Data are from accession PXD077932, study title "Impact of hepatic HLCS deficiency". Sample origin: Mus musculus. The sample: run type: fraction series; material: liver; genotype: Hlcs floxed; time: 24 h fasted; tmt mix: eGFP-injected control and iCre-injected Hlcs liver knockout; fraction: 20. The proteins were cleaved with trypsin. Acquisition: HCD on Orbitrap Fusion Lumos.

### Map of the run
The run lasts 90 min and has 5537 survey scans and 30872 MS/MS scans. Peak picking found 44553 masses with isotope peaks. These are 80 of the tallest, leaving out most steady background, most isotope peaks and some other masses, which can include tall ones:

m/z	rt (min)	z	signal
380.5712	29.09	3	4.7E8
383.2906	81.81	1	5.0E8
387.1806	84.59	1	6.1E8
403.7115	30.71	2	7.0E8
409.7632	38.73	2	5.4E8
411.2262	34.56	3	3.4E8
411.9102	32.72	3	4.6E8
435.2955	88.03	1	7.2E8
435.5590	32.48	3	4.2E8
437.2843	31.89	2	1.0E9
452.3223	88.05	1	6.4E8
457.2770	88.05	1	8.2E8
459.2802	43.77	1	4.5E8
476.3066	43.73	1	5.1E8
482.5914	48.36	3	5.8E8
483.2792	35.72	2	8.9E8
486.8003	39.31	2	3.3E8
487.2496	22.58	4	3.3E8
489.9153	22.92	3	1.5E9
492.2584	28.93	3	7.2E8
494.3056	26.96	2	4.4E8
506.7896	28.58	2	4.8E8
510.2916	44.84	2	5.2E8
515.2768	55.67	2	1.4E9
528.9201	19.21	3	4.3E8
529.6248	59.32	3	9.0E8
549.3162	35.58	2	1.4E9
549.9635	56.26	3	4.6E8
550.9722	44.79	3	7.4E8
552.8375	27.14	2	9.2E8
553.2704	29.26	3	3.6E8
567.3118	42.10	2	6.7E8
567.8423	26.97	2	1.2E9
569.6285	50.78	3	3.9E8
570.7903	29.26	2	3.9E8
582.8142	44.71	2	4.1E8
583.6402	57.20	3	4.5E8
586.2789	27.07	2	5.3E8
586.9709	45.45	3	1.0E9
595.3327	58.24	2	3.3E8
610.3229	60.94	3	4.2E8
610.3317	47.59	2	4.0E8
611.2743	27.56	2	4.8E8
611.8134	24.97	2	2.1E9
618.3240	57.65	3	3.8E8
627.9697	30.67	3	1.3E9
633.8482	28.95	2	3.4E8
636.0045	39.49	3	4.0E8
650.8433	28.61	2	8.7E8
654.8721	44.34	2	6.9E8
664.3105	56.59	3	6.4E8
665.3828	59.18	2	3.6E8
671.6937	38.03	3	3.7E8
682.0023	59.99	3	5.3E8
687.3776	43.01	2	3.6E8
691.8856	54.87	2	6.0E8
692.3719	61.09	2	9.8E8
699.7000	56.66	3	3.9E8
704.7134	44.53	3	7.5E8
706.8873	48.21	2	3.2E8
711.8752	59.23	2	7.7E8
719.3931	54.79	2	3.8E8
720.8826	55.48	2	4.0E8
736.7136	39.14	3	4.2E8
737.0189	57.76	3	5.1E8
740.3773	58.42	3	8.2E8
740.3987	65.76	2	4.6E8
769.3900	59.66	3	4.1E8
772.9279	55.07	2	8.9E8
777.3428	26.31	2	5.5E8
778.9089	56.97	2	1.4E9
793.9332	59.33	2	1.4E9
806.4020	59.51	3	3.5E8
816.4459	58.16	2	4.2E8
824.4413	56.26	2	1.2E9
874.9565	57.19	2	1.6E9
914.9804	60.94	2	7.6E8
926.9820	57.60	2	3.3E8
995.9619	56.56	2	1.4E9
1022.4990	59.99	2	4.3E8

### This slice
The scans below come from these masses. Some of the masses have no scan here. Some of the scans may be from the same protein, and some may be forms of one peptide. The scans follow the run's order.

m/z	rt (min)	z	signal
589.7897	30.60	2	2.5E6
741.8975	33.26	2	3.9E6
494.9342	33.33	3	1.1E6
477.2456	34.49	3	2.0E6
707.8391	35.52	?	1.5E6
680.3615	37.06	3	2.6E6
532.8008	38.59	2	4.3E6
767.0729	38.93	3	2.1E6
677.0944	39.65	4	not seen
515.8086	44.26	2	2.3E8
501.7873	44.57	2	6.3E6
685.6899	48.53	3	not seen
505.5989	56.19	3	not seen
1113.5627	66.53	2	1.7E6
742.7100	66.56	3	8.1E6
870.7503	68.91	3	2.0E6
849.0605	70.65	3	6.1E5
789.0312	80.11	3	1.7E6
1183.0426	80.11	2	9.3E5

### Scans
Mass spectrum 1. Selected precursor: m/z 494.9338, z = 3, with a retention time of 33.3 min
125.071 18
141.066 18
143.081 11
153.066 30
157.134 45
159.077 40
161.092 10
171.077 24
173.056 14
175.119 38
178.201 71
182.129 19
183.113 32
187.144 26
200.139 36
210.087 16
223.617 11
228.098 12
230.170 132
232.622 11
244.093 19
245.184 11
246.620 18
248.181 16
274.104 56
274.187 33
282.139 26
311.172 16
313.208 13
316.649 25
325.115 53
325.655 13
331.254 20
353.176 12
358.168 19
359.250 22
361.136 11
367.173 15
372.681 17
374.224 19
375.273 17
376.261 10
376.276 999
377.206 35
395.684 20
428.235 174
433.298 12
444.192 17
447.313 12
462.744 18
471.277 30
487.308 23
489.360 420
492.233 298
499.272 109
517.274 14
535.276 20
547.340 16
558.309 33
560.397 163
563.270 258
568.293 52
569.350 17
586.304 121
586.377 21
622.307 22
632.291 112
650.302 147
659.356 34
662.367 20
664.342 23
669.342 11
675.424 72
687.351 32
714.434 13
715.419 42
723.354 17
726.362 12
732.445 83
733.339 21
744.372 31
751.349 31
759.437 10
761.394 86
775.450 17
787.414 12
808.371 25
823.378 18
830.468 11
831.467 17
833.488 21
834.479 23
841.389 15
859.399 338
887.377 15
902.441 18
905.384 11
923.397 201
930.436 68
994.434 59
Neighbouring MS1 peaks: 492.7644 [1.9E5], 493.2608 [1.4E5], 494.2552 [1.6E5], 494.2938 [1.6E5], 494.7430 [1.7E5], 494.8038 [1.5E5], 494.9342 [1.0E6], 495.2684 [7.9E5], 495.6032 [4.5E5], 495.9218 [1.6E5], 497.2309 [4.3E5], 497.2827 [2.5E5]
Putative peptide: [TMT6plex]-M[Oxidation]DASTGDAIK[TMT6plex]
Probability correct: 0.99
Source protein: Fermitin family homolog 2 (Fermt2, Q8CIB5)
Assignments: y1 376.276, y2 489.360, y2^2 245.184, y3 560.397, y4 675.424, y5 732.445, y6 833.488, b1 377.206, b2 492.233, b3 563.270, b4 650.302, b5 751.349, b6 808.371, b7 923.397, b8 994.434, y1-NH3 359.250, y5-H2O 714.434, y5-NH3 715.419, b2-CH4SO 428.235, b3-CH4SO 499.272, b4-CH4SO 586.304, b4-H2O 632.291, b5-CH4SO 687.351, b5-H2O 733.339, b6-CH4SO 744.372, b7-CH4SO 859.399, b7-H2O 905.384, b8-CH4SO 930.436, a3 535.276, a4 622.307, a5 723.354, int. AS-H2O 141.066, int. AS 159.077, int. GD 173.056, int. GDA 244.093, int. DAS 274.104, int. STGD 361.136, whole tag 230.170

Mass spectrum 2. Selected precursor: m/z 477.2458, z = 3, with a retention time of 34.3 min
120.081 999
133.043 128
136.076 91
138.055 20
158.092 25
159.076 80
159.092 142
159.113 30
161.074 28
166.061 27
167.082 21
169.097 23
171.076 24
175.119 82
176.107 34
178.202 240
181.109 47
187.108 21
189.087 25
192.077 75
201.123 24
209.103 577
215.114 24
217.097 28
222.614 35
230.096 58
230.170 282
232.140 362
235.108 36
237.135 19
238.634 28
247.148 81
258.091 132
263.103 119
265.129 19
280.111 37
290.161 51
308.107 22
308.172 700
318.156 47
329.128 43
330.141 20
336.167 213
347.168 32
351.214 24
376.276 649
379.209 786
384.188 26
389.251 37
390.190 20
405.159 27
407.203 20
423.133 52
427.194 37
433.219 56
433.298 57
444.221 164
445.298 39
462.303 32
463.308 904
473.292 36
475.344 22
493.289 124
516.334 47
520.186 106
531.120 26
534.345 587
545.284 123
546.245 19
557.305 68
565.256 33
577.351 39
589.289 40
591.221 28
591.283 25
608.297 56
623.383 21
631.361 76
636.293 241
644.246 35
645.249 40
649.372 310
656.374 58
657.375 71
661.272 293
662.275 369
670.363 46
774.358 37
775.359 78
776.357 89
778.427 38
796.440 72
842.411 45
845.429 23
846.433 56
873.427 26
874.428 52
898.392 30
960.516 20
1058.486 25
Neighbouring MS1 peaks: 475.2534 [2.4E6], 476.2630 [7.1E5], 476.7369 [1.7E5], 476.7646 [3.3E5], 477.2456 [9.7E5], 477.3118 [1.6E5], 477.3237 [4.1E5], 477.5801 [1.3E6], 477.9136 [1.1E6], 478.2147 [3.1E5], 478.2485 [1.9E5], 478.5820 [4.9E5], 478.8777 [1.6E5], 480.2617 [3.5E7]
Putative peptide: RC[Carbamidomethyl]TQDIVLPDGR
Probability correct: 0.90
Source protein: Cytochrome P450 CYP4F15 (Cyp4f15, Q99N18)
Assignments: y1 175.119, y2 232.140, y3 347.168, y4 444.221, y4^2 222.614, y5 557.305, y6 656.374, b4 546.245, b5 661.272, b6 774.358, b7 873.427, y1-NH3 158.092, y2-NH3 215.114, y3-NH3 330.141, y4-NH3 427.194, b5-NH3 644.246, b10-NH3^2 591.283, a3 390.190, a7 845.429, immonium C(cam) 133.043

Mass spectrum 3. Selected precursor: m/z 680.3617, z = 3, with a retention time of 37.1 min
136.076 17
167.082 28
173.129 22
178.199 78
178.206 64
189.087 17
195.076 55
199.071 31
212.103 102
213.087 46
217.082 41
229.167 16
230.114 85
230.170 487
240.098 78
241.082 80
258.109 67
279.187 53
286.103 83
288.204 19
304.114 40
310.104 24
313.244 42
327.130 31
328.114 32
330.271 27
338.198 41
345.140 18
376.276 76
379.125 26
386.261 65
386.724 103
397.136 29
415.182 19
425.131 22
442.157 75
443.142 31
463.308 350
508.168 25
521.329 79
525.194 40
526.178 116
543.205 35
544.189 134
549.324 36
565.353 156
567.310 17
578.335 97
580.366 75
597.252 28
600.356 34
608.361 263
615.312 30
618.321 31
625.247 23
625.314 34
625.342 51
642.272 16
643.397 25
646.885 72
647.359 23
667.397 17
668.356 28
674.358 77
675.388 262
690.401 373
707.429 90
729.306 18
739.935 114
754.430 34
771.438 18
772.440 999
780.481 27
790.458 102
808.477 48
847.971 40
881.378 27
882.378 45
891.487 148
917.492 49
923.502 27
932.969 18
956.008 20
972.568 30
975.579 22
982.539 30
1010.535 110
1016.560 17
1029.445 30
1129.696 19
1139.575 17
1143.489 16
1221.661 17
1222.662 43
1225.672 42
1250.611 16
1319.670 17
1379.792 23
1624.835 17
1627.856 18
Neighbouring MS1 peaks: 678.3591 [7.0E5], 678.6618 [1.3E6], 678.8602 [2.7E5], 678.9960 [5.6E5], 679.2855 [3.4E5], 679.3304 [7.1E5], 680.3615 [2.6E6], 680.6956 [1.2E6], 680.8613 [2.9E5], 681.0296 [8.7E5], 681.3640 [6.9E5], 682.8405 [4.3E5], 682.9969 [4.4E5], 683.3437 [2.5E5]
Putative peptide: QESDTVSYK[TMT6plex]PPDSK[TMT6plex]
Probability correct: 0.99
Source protein: Testis-expressed protein 2 (Tex2, Q6ZPJ0)
Assignments: y1 376.276, y2 463.308, y3 578.335, y4 675.388, y4^2 338.198, y5 772.440, y5^2 386.724, y6 1129.696, y6^2 565.353, y7^2 646.885, y8 1379.792, y8^2 690.401, y9^2 739.935, y10^2 790.458, y11^2 847.971, y12^2 891.487, y13^2 956.008, b2 258.109, b3 345.140, y5-H2O 754.430, b2-H2O 240.098, b2-NH3 241.082, b3-H2O 327.130, b3-NH3 328.114, b4-H2O 442.157, b4-NH3 443.142, b5-H2O 543.205, b5-NH3 544.189, b6-H2O 642.272, b7-H2O 729.306, b9-NH3 1250.611, b9-H2O^2 625.314, a2 230.114, prec-H2O^3 674.358, int. ES-CO 189.087, int. ES-H2O 199.071, int. PD 213.087, int. ES 217.082, int. SDT-H2O 286.103, int. SDT 304.114, int. YK[TMT6plex] 521.329, int. SYK[TMT6plex] 608.361, int. K[TMT6plex]PPD 667.397, int. VSYK[TMT6plex] 707.429, immonium Y 136.076, whole tag 230.170

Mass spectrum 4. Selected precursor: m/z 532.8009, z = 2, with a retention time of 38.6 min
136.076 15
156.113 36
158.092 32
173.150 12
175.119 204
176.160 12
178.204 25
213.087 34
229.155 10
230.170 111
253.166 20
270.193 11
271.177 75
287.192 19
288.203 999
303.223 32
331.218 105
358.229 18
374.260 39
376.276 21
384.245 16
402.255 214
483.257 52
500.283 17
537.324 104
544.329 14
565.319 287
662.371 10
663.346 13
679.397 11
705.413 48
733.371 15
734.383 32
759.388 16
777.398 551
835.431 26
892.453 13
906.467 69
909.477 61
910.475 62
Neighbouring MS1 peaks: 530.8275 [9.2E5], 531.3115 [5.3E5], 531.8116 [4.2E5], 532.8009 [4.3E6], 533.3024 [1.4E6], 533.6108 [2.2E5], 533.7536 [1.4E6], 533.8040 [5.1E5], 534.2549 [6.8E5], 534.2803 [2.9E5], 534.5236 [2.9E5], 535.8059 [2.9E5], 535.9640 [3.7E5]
Putative peptide: [TMT6plex]-TAYPDIR
Probability correct: 0.99
Source protein: Carboxymethylenebutenolidase homolog (Cmbl, Q8R1G2)
Assignments: y1 175.119, y2 288.203, y4 500.283, y5 663.346, y6 734.383, b1 331.218, b2 402.255, b3 565.319, b4 662.371, b5 777.398, y1-NH3 158.092, y2-H2O 270.193, y2-NH3 271.177, y4-NH3 483.257, b2-H2O 384.245, b5-H2O 759.388, a1 303.223, a2 374.260, a3 537.324, int. PD 213.087, immonium Y 136.076, whole tag 230.170

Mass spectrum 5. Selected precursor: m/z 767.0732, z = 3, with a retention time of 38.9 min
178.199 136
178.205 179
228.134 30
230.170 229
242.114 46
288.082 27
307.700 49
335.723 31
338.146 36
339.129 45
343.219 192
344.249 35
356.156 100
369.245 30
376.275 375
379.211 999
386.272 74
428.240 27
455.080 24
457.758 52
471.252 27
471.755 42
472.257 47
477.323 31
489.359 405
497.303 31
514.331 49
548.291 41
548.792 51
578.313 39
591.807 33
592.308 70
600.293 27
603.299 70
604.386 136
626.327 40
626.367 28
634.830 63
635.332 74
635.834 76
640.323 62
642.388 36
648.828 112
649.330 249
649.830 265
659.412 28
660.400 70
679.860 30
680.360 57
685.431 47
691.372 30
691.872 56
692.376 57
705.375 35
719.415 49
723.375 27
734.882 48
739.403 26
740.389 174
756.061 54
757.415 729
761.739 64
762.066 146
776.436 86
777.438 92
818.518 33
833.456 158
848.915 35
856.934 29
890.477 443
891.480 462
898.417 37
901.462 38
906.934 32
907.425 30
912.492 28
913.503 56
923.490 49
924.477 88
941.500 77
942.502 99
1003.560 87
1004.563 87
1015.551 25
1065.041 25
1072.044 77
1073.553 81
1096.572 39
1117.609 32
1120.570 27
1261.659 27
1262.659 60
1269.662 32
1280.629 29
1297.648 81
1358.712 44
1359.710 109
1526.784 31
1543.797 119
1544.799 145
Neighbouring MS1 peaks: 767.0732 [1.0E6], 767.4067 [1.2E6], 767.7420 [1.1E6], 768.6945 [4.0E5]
Putative peptide: [TMT6plex]-RQQDPSPGSNLGGGDDLK[TMT6plex]
Probability correct: 0.99
Source protein: Core-binding factor subunit beta (Cbfb, Q08024)
Assignments: y1 376.275, y2 489.359, y3 604.386, y4 719.415, y5 776.436, y6 833.456, y7 890.477, y8 1003.560, y9 1117.609, y11 1261.659, y12 1358.712, y12^2 679.860, y13^2 723.375, b1 386.272, b2 514.331, b3 642.388, b4 757.415, b4^2 379.211, b6 941.500, b6^2 471.252, b8^2 548.291, b9^2 591.807, b10^2 648.828, b11^2 705.375, b2-NH3 497.303, b4-H2O 739.403, b4-NH3 740.389, b6-H2O 923.490, b6-NH3 924.477, a6 913.503, int. NL 228.134, int. SPG 242.114, int. GDD 288.082, int. PGSN 356.156, whole tag 230.170, b8^2 13C 548.792, y7 13C 891.480, y8 13C 1004.563

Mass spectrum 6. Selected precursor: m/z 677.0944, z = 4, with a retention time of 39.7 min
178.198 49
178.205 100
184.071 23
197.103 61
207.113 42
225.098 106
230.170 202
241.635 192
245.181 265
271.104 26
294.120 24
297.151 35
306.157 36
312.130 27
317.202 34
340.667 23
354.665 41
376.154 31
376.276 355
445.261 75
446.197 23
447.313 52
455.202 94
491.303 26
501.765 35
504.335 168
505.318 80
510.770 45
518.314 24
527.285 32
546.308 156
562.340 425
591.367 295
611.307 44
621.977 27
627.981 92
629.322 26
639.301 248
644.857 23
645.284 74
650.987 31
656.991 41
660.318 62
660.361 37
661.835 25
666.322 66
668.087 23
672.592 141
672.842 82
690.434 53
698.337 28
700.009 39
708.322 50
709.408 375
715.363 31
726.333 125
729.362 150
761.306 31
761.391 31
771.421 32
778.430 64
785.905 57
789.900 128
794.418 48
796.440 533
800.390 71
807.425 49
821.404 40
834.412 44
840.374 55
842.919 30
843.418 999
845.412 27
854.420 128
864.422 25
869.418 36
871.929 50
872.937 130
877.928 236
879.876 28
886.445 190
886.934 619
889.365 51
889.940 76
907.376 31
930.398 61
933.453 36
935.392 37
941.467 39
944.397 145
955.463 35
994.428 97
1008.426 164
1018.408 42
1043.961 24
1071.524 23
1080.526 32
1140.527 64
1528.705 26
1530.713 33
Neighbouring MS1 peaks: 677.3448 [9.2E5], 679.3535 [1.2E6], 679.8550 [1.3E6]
Putative peptide: [TMT6plex]-SQTPQDTNRAEIDSHSFGEK[TMT6plex]
Probability correct: 0.99
Source protein: BCL2/adenovirus E1B 19 kDa protein-interacting protein 3 (Bnip3, O55003)
Assignments: y1 376.276, y2 505.318, y3 562.340, y4 709.408, y5 796.440, y7^2 510.770, y17^2 1080.526, b1 317.202, b2 445.261, b3 546.308, b5 771.421, b6 886.445, b9^2 629.322, b11^2 729.362, b12^2 785.905, b13^2 843.418, b14^2 886.934, b15^2 955.463, b16^3 666.322, y5-H2O 778.430, y7-H2O^2 501.765, y17-H2O^2 1071.524, b6-NH3 869.418, b13-H2O^2 834.412, b14-H2O^2 877.928, a3 518.314, prec-H2O^4 672.592, prec-NH3^4 672.842, int. SH-CO 197.103, int. SH 225.098, int. SHS-H2O 294.120, int. SHS 312.130, whole tag 230.170

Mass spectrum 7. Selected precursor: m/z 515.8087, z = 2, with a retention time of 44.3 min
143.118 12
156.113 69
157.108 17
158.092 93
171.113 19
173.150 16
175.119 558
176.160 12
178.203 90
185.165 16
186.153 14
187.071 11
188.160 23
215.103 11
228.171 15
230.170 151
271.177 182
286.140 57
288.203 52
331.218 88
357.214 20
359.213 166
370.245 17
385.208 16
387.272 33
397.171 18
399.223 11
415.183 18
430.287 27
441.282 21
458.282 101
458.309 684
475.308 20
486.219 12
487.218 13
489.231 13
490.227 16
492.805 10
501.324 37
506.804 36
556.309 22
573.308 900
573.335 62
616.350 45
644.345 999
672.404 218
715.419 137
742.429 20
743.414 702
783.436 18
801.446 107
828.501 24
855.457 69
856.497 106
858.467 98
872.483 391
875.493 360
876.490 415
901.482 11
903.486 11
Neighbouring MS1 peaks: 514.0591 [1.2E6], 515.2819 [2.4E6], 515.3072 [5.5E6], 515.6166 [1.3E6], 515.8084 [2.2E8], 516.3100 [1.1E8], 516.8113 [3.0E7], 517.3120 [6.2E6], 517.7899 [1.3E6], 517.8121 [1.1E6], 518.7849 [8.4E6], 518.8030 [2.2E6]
Putative peptide: [TMT6plex]-EVDAVLR
Probability correct: 0.99
Source protein: Carboxymethylenebutenolidase homolog (Cmbl, Q8R1G2)
Assignments: y1 175.119, y2 288.203, y3 387.272, y4 458.309, y5 573.335, y6 672.404, b1 359.213, b2 458.282, b3 573.308, b4 644.345, b5 743.414, b6 856.497, y1-H2O 157.108, y1-NH3 158.092, y2-NH3 271.177, y3-NH3 370.245, y4-NH3 441.282, y5-NH3 556.309, a1 331.218, a2 430.287, a4 616.350, a5 715.419, a6 828.501, prec-H2O^2 506.804, int. AV-CO 143.118, int. AV 171.113, int. DA 187.071, int. VD 215.103, int. VDA 286.140, int. VDAV 385.208, int. DAVL 399.223, whole tag 230.170

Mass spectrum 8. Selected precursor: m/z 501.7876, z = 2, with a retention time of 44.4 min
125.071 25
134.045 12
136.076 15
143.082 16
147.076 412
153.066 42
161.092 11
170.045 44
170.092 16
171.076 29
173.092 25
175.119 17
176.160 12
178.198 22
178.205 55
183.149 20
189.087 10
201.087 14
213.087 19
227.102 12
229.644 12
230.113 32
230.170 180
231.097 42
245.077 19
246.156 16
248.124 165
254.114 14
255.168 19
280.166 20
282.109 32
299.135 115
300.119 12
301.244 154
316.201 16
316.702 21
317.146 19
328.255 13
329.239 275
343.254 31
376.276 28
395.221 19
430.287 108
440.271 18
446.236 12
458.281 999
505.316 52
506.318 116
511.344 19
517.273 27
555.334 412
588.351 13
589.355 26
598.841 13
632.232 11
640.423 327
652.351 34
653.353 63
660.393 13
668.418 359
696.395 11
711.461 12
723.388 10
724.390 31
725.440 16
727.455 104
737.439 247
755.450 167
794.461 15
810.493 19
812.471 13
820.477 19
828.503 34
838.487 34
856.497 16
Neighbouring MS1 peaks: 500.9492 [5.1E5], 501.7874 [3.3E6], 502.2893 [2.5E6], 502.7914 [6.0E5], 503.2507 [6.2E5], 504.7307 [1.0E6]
Putative peptide: [TMT6plex]-VEPLSTQ
Probability correct: 0.99
Source protein: Cytochrome P450 CYP4F15 (Cyp4f15, Q99N18)
Assignments: y1 147.076, y2 248.124, b1 329.239, b2 458.281, b3 555.334, b4 668.418, b5 755.450, b6 856.497, y2-H2O 230.113, y2-NH3 231.097, y3-H2O 317.146, b2-H2O 440.271, b5-H2O 737.439, b6-H2O 838.487, a1 301.244, a2 430.287, a4 640.423, a5 727.455, a6 828.503, int. ST-CO 161.092, int. ST-H2O 171.076, int. ST 189.087, int. EP 227.102, whole tag 230.170

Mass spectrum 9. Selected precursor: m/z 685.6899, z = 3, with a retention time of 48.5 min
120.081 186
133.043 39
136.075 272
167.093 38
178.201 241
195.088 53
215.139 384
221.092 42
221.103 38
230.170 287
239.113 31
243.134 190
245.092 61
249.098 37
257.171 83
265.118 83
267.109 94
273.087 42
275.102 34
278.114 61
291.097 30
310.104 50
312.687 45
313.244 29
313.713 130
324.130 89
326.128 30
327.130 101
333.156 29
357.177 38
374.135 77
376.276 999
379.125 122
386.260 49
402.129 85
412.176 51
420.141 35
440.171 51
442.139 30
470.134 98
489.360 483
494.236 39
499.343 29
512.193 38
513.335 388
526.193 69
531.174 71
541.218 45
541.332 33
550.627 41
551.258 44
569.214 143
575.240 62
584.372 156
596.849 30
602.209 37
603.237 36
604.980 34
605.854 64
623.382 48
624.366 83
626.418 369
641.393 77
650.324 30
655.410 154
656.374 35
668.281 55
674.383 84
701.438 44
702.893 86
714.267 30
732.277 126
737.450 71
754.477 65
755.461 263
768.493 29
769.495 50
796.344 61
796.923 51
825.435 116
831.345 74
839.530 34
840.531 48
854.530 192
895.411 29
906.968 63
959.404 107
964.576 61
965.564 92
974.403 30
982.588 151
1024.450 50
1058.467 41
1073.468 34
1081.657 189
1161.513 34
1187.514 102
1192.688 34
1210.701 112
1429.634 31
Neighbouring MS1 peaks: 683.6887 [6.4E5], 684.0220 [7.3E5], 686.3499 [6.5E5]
Putative peptide: LEYGGMGHEVQVEHIK[TMT6plex]
Probability correct: 0.99
Source protein: Carboxymethylenebutenolidase homolog (Cmbl, Q8R1G2)
Assignments: y1 376.276, y2 489.360, y3 626.418, y3^2 313.713, y4 755.461, y5 854.530, y6 982.588, y7 1081.657, y7^2 541.332, y8 1210.701, y8^2 605.854, y9^2 674.383, y10^2 702.893, y12^2 796.923, y13^2 825.435, y13^3 550.627, y14^2 906.968, y14^3 604.980, b2 243.134, b9 974.403, b10 1073.468, b13 1429.634, y4-H2O 737.450, y6-H2O 964.576, y6-NH3 965.564, y8-H2O 1192.688, y8-H2O^2 596.849, a2 215.139, int. GH-CO 167.093, int. GH 195.088, int. YG 221.092, int. HE-CO 239.113, int. HE-H2O 249.098, int. HE 267.109, int. YGG 278.114, int. GHE 324.130, int. MGH 326.128, int. EVQ 357.177, int. HEVQ 494.236, immonium Y 136.075, whole tag 230.170

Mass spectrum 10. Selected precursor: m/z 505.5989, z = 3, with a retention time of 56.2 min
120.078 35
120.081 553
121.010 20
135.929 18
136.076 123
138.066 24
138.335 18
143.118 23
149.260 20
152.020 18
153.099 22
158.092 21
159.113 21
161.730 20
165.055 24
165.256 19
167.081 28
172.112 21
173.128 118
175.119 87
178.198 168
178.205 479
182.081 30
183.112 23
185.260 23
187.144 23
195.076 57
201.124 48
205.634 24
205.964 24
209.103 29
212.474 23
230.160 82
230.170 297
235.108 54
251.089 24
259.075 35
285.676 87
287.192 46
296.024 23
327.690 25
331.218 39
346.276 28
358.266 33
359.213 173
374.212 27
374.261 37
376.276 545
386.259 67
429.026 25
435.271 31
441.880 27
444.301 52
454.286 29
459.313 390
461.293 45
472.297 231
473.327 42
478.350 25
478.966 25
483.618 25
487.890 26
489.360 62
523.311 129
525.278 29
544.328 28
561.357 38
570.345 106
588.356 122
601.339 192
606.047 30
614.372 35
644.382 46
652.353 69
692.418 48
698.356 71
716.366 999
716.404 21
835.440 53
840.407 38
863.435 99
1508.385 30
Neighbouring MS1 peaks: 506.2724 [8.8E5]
Putative peptide: [TMT6plex]-ELEDFEM[Oxidation]K[TMT6plex]
Probability correct: 0.99
Source protein: ATP-binding cassette sub-family F member 2 (Abcf2, Q99LE6)
Assignments: y1 376.276, y2 523.311, y3 652.353, b1 359.213, b2 472.297, b3 601.339, b4 716.366, b5 863.435, y1-H2O 358.266, y2-CH4SO 459.313, y3-CH4SO 588.356, b2-H2O 454.286, b4-H2O 698.356, a1 331.218, a2 444.301, a5 835.440, immonium F 120.081, whole tag 230.170

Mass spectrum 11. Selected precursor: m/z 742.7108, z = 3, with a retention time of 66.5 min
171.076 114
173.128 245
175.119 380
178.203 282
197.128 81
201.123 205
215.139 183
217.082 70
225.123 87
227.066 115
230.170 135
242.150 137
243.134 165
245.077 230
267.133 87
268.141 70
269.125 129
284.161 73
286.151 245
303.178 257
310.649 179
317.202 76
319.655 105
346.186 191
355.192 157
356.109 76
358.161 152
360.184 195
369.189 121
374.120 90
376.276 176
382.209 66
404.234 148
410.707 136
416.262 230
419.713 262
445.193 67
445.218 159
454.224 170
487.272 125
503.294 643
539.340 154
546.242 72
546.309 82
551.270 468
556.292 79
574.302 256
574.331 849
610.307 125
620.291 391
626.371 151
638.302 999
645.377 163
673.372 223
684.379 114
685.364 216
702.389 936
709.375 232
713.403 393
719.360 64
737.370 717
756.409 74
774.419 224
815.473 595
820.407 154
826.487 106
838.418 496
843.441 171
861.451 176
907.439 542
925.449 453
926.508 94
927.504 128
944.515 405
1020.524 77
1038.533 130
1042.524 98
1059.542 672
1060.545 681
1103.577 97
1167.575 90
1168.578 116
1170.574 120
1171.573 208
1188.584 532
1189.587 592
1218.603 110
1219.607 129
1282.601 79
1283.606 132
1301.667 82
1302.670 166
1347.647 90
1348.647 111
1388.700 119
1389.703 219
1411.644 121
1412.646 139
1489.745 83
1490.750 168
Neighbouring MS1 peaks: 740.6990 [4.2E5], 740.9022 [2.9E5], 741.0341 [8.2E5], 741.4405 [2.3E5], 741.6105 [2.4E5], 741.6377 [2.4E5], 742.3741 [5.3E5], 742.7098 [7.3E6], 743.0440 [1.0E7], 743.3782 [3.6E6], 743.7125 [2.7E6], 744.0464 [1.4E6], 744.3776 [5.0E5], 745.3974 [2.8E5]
Putative peptide: [TMT6plex]-SSM[Oxidation]SVTSLEDELQASIQR
Probability correct: 0.99
Source protein: Sideroflexin-1 (Sfxn1, Q99JR1)
Assignments: y1 175.119, y2 303.178, y3 416.262, y4 503.294, y5 574.331, y6 702.389, y7 815.473, y8 944.515, y9 1059.542, y10 1188.584, y11 1301.667, y12 1388.700, y13 1489.745, b1 317.202, b2 404.234, b3 551.270, b4 638.302, b5 737.370, b6 838.418, b7 925.449, b8 1038.533, b9 1167.575, b10 1282.601, b11 1411.644, y2-NH3 286.151, y6-H2O 684.379, y6-NH3 685.364, y8-H2O 926.508, y9-NH3 1042.524, y10-H2O 1170.574, b3-CH4SO 487.272, b4-CH4SO 574.302, b4-H2O 620.291, b5-CH4SO 673.372, b5-H2O 719.360, b6-CH4SO 774.419, b6-H2O 820.407, b7-CH4SO 861.451, b7-H2O 907.439, b8-H2O 1020.524, b9-CH4SO 1103.577, b10-CH4SO 1218.603, b11-CH4SO 1347.647, a4 610.307, a5 709.375, int. VT-CO 173.128, int. VT 201.123, int. LE-CO 215.139, int. ED-CO 217.082, int. LE-H2O 225.123, int. ED-H2O 227.066, int. LQ 242.150, int. LE 243.134, int. ED 245.077, int. EDE-H2O 356.109, int. LED 358.161, int. EDE 374.120, int. SLED 445.193, whole tag 230.170, y9 13C 1060.545, b9 13C 1168.578, y10 13C 1189.587, b10-CH4SO 13C 1219.607, b11-CH4SO 13C 1348.647, b11 13C 1412.646

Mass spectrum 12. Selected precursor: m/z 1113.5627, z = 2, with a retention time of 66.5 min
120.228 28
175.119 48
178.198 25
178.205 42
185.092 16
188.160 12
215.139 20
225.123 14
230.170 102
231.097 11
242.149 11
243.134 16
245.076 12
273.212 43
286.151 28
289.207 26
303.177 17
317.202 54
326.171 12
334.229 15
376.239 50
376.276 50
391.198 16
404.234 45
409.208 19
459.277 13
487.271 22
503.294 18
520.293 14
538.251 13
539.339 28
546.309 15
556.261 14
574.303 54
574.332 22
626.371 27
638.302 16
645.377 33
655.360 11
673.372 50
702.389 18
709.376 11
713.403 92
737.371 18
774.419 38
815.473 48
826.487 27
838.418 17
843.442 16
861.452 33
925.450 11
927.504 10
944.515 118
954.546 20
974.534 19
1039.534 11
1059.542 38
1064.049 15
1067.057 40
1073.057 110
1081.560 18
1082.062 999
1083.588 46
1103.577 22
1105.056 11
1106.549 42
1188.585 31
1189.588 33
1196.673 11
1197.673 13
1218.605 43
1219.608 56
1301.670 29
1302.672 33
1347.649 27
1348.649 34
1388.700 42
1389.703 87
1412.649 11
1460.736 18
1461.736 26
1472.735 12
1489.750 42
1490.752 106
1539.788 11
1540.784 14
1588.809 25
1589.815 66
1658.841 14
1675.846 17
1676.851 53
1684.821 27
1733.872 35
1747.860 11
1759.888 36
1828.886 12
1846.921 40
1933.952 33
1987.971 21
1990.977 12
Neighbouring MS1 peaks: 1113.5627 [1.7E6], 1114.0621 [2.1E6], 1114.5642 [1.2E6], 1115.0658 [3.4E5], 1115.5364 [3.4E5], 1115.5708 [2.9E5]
Same neutral mass as scan 11, in a different charge state and at about the same time. The peaks in common include scan 11's y6, y7, y8, y9, y10, y11, y12 and y13.
Putative peptide: [TMT6plex]-SSM[Oxidation]SVTSLEDELQASIQR
Probability correct: 0.99
Source protein: Sideroflexin-1 (Sfxn1, Q99JR1)
Assignments: y1 175.119, y2 303.177, y4 503.294, y5 574.332, y6 702.389, y7 815.473, y8 944.515, y9 1059.542, y10 1188.585, y11 1301.670, y12 1388.700, y13 1489.750, y14 1588.809, y15 1675.846, b1 317.202, b2 404.234, b4 638.302, b5 737.371, b6 838.418, b7 925.450, y2-NH3 286.151, y13-NH3 1472.735, b3-CH4SO 487.271, b4-CH4SO 574.303, b5-CH4SO 673.372, b6-CH4SO 774.419, b7-CH4SO 861.452, b8-CH4SO 974.534, b9-CH4SO 1103.577, b10-CH4SO 1218.605, b11-CH4SO 1347.649, b12-CH4SO 1460.736, a1 289.207, a2 376.239, a5 709.376, prec-CH4SO^2 1081.560, whole tag 230.170, y10 13C 1189.588, b10-CH4SO 13C 1219.608, y11 13C 1302.672, b11-CH4SO 13C 1348.649, b12-CH4SO 13C 1461.736

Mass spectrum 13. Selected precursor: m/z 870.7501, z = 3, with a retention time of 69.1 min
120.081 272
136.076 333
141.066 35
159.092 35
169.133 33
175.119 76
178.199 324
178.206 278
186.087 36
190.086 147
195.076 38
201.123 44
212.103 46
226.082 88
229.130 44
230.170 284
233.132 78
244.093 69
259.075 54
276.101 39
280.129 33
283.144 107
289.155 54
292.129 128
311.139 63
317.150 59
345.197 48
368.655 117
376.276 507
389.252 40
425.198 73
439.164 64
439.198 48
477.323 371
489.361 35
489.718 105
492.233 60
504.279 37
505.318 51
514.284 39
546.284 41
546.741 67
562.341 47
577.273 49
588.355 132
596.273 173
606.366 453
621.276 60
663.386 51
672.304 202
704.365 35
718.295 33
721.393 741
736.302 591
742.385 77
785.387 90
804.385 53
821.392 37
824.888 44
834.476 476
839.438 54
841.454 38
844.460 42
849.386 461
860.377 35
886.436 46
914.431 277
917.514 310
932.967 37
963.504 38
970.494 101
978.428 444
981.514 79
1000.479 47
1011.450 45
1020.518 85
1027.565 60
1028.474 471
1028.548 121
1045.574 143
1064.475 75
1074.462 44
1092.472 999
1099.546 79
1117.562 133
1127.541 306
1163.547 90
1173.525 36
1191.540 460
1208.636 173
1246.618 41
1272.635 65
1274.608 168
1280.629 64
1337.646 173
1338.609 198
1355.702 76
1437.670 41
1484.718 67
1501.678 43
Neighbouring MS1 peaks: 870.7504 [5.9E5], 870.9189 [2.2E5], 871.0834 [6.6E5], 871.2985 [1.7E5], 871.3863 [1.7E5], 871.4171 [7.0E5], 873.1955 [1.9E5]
Putative peptide: [TMT6plex]-DM[Oxidation]EDLENVFYQM[Oxidation]IDETK[TMT6plex]
Probability correct: 0.99
Source protein: Complement factor B (Cfb, P04186)
Assignments: y1 376.276, y2 477.323, y3 606.366, y4 721.393, y5 834.476, y6 981.514, y8 1272.635, b1 345.197, b2 492.233, b3 621.276, b4 736.302, b5 849.386, b6 978.428, b7 1092.472, b8 1191.540, b9 1338.609, b10 1501.678, y3-H2O 588.355, y4-NH3 704.365, y6-CH4SO 917.514, y6-H2O 963.504, y7-CH4SO 1045.574, y7-H2O^2 546.284, y8-CH4SO 1208.636, y9-CH4SO 1355.702, b4-CH4SO 672.304, b4-H2O 718.295, b5-CH4SO 785.387, b6-CH4SO 914.431, b7-CH4SO 1028.474, b7-H2O 1074.462, b8-CH4SO 1127.541, b8-H2O 1173.525, b9-CH4SO 1274.608, b10-CH4SO 1437.670, a5 821.392, a7 1064.475, a8 1163.547, int. EN-H2O 226.082, int. EN 244.093, int. QM[Oxidation] 276.101, int. FY-CO 283.144, int. YQ 292.129, int. FY 311.139, int. YQM[Oxidation] 439.164, int. FYQ 439.198, immonium F 120.081, immonium Y 136.076, whole tag 230.170

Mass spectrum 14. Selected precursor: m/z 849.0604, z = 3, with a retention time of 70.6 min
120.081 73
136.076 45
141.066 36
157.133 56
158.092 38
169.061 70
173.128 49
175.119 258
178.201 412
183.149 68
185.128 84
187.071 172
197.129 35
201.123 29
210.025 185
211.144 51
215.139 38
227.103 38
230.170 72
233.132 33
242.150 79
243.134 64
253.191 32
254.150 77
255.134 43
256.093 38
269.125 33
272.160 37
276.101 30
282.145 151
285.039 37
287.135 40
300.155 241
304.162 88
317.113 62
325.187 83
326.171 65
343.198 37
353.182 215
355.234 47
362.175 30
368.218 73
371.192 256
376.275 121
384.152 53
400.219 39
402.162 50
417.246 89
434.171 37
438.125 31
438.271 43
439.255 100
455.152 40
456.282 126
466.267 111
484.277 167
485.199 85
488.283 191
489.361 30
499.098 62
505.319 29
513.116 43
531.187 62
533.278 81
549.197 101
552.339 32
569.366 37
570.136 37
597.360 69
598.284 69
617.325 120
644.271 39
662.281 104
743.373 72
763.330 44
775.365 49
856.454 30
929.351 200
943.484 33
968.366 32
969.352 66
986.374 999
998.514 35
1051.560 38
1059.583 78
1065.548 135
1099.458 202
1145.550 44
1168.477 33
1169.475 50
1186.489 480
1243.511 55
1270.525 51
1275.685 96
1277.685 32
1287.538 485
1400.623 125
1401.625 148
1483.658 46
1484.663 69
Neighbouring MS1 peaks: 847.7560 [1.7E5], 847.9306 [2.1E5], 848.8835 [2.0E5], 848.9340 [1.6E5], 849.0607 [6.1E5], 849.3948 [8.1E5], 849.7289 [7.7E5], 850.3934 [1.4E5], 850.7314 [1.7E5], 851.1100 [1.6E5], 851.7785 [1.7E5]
Putative peptide: unknown

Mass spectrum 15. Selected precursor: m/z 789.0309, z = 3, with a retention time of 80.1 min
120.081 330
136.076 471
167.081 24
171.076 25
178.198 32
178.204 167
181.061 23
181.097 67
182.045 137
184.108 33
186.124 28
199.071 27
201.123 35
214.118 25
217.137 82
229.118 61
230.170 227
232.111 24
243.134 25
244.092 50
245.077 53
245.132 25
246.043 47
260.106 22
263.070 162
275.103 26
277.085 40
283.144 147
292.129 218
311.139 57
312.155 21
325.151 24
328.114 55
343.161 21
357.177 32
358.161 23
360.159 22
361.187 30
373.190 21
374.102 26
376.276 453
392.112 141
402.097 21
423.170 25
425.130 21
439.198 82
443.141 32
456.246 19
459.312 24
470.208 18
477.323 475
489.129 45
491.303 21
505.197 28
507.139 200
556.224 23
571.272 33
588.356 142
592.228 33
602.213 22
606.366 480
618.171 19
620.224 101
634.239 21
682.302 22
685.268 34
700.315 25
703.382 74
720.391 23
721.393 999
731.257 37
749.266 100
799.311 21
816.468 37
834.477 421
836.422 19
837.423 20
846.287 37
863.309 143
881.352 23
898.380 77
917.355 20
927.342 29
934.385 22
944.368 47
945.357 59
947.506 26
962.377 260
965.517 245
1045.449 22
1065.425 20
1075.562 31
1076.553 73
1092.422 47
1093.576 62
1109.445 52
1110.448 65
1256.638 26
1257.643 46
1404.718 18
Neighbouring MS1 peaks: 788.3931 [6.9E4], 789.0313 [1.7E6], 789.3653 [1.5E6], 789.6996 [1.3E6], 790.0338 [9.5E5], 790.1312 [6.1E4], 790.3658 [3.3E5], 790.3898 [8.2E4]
Against scan 13, this peptide measures about 245.16 Da lighter. Shared peaks include that scan's y1, y2, y3, y4 and y5.
Putative peptide: DM[Oxidation]EDLENVFYQMIDETK[TMT6plex]
Probability correct: 0.99
Source protein: Complement factor B (Cfb, P04186)
Assignments: y1 376.276, y2 477.323, y3 606.366, y4 721.393, y5 834.477, y6 965.517, y7 1093.576, y8 1256.638, b2 263.070, b3 392.112, b4 507.139, b5 620.224, b6 749.266, b7 863.309, b8 962.377, b9 1109.445, y2-H2O 459.312, y3-H2O 588.356, y4-H2O 703.382, y5-H2O 816.468, y6-H2O 947.506, y7-H2O 1075.562, y7-NH3 1076.553, b2-CH4SO 199.071, b3-CH4SO 328.114, b3-H2O 374.102, b4-CH4SO 443.141, b4-H2O 489.129, b5-CH4SO 556.224, b5-H2O 602.213, b6-CH4SO 685.268, b6-H2O 731.257, b7-CH4SO 799.311, b7-NH3 846.287, b8-CH4SO 898.380, b8-H2O 944.368, b8-NH3 945.357, b9-CH4SO 1045.449, b9-NH3 1092.422, a5 592.228, a8 934.385, int. NV-CO 186.124, int. DL-CO 201.123, int. NV 214.118, int. MI-CO 217.137, int. DL 229.118, int. QM-CO 232.111, int. LE 243.134, int. EN 244.092, int. ED 245.077, int. MI 245.132, int. QM 260.106, int. M[Oxidation]E 277.085, int. FY-CO 283.144, int. YQ 292.129, int. FY 311.139, int. ENV-H2O 325.151, int. ENV 343.161, int. LEN 357.177, int. EDL 358.161, int. MID 360.159, int. NVF 361.187, int. QMI 373.190, int. YQM 423.170, int. FYQ 439.198, int. LENV 456.246, int. M[Oxidation]EDL 505.197, immonium F 120.081, immonium Y 136.076, whole tag 230.170, b9 13C 1110.448

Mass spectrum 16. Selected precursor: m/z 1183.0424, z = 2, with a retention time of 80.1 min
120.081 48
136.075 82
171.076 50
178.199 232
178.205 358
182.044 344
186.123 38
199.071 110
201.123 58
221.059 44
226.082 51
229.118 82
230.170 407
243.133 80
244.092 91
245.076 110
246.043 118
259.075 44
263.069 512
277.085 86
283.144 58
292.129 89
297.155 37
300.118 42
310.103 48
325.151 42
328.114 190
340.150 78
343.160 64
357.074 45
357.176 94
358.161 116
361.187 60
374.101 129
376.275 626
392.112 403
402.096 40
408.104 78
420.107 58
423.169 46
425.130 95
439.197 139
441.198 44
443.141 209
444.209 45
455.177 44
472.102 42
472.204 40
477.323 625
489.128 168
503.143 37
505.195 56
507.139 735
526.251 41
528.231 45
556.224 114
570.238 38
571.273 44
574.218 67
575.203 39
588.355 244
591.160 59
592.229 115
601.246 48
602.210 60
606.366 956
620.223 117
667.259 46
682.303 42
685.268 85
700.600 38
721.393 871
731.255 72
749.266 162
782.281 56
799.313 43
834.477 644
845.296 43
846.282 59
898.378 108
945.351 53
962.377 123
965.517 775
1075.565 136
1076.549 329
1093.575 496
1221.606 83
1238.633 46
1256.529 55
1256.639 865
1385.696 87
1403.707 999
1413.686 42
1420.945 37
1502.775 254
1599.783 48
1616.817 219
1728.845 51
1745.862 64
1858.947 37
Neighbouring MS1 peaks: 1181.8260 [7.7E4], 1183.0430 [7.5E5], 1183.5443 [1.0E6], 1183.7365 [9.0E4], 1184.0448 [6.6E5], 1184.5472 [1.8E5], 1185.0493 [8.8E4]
Same neutral mass as scan 15, in a different charge state and at about the same time. Shared peaks include that scan's y1, y2, y3, y4, y5, y6, y7 and y8.
Putative peptide: DM[Oxidation]EDLENVFYQMIDETK[TMT6plex]
Probability correct: 0.99
Source protein: Complement factor B (Cfb, P04186)
Assignments: y1 376.275, y2 477.323, y3 606.366, y4 721.393, y5 834.477, y6 965.517, y7 1093.575, y8 1256.639, y9 1403.707, y10 1502.775, y11 1616.817, y12 1745.862, y13 1858.947, b2 263.069, b3 392.112, b4 507.139, b5 620.223, b6 749.266, b8 962.377, y3-H2O 588.355, y7-H2O 1075.565, y7-NH3 1076.549, y8-H2O 1238.633, y9-H2O 1385.696, y11-NH3 1599.783, y12-NH3 1728.845, b2-CH4SO 199.071, b3-CH4SO 328.114, b3-H2O 374.101, b4-CH4SO 443.141, b4-H2O 489.128, b5-CH4SO 556.224, b5-H2O 602.210, b6-CH4SO 685.268, b6-H2O 731.255, b7-CH4SO 799.313, b7-H2O 845.296, b7-NH3 846.282, b8-CH4SO 898.378, b8-NH3 945.351, a5 592.229, int. DL-CO 201.123, int. EN-H2O 226.082, int. DL 229.118, int. LE 243.133, int. EN 244.092, int. ED 245.076, int. M[Oxidation]E-H2O 259.075, int. M[Oxidation]E 277.085, int. YQ 292.129, int. ENV-H2O 325.151, int. EDL-H2O 340.150, int. ENV 343.160, int. LEN 357.176, int. EDL 358.161, int. NVF 361.187, int. YQM 423.169, int. FYQ 439.197, int. DLEN 472.204, int. M[Oxidation]EDL 505.195, int. FYQM 570.238, immonium F 120.081, immonium Y 136.075, whole tag 230.170

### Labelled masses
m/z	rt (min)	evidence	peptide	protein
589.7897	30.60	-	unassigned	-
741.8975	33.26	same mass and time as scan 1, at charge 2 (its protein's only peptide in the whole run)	[TMT6plex]-M[Oxidation]DASTGDAIK[TMT6plex]	Fermt2 (rests on one peptide)
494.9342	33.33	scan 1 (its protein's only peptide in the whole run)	[TMT6plex]-M[Oxidation]DASTGDAIK[TMT6plex]	Fermt2 (rests on one peptide)
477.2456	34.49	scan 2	RC[Carbamidomethyl]TQDIVLPDGR	Cyp4f15
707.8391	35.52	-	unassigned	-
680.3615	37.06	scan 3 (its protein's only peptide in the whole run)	QESDTVSYK[TMT6plex]PPDSK[TMT6plex]	Tex2 (rests on one peptide)
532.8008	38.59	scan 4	[TMT6plex]-TAYPDIR	Cmbl
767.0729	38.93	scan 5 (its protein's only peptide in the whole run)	[TMT6plex]-RQQDPSPGSNLGGGDDLK[TMT6plex]	Cbfb (rests on one peptide)
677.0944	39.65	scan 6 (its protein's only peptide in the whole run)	[TMT6plex]-SQTPQDTNRAEIDSHSFGEK[TMT6plex]	Bnip3 (rests on one peptide)
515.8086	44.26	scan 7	[TMT6plex]-EVDAVLR	Cmbl
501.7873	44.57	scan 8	[TMT6plex]-VEPLSTQ	Cyp4f15
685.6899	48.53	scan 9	LEYGGMGHEVQVEHIK[TMT6plex]	Cmbl
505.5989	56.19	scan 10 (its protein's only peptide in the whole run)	[TMT6plex]-ELEDFEM[Oxidation]K[TMT6plex]	Abcf2 (rests on one peptide)
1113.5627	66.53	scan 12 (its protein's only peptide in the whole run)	[TMT6plex]-SSM[Oxidation]SVTSLEDELQASIQR	Sfxn1 (rests on one peptide)
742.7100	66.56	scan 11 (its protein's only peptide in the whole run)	[TMT6plex]-SSM[Oxidation]SVTSLEDELQASIQR	Sfxn1 (rests on one peptide)
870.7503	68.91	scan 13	[TMT6plex]-DM[Oxidation]EDLENVFYQM[Oxidation]IDETK[TMT6plex]	Cfb
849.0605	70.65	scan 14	unassigned	-
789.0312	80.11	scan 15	DM[Oxidation]EDLENVFYQMIDETK[TMT6plex]	Cfb
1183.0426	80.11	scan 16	DM[Oxidation]EDLENVFYQMIDETK[TMT6plex]	Cfb

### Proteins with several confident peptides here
- Scans 2 and 8: 2 peptides of Cytochrome P450 CYP4F15 (Cyp4f15, Q99N18). These scans cover residues 413-424 and 528-534 of its 534 residues.
- Scans 4, 7 and 9: 3 peptides of Carboxymethylenebutenolidase homolog (Cmbl, Q8R1G2). These scans cover residues 16-31, 109-115 and 143-149 of its 245 residues.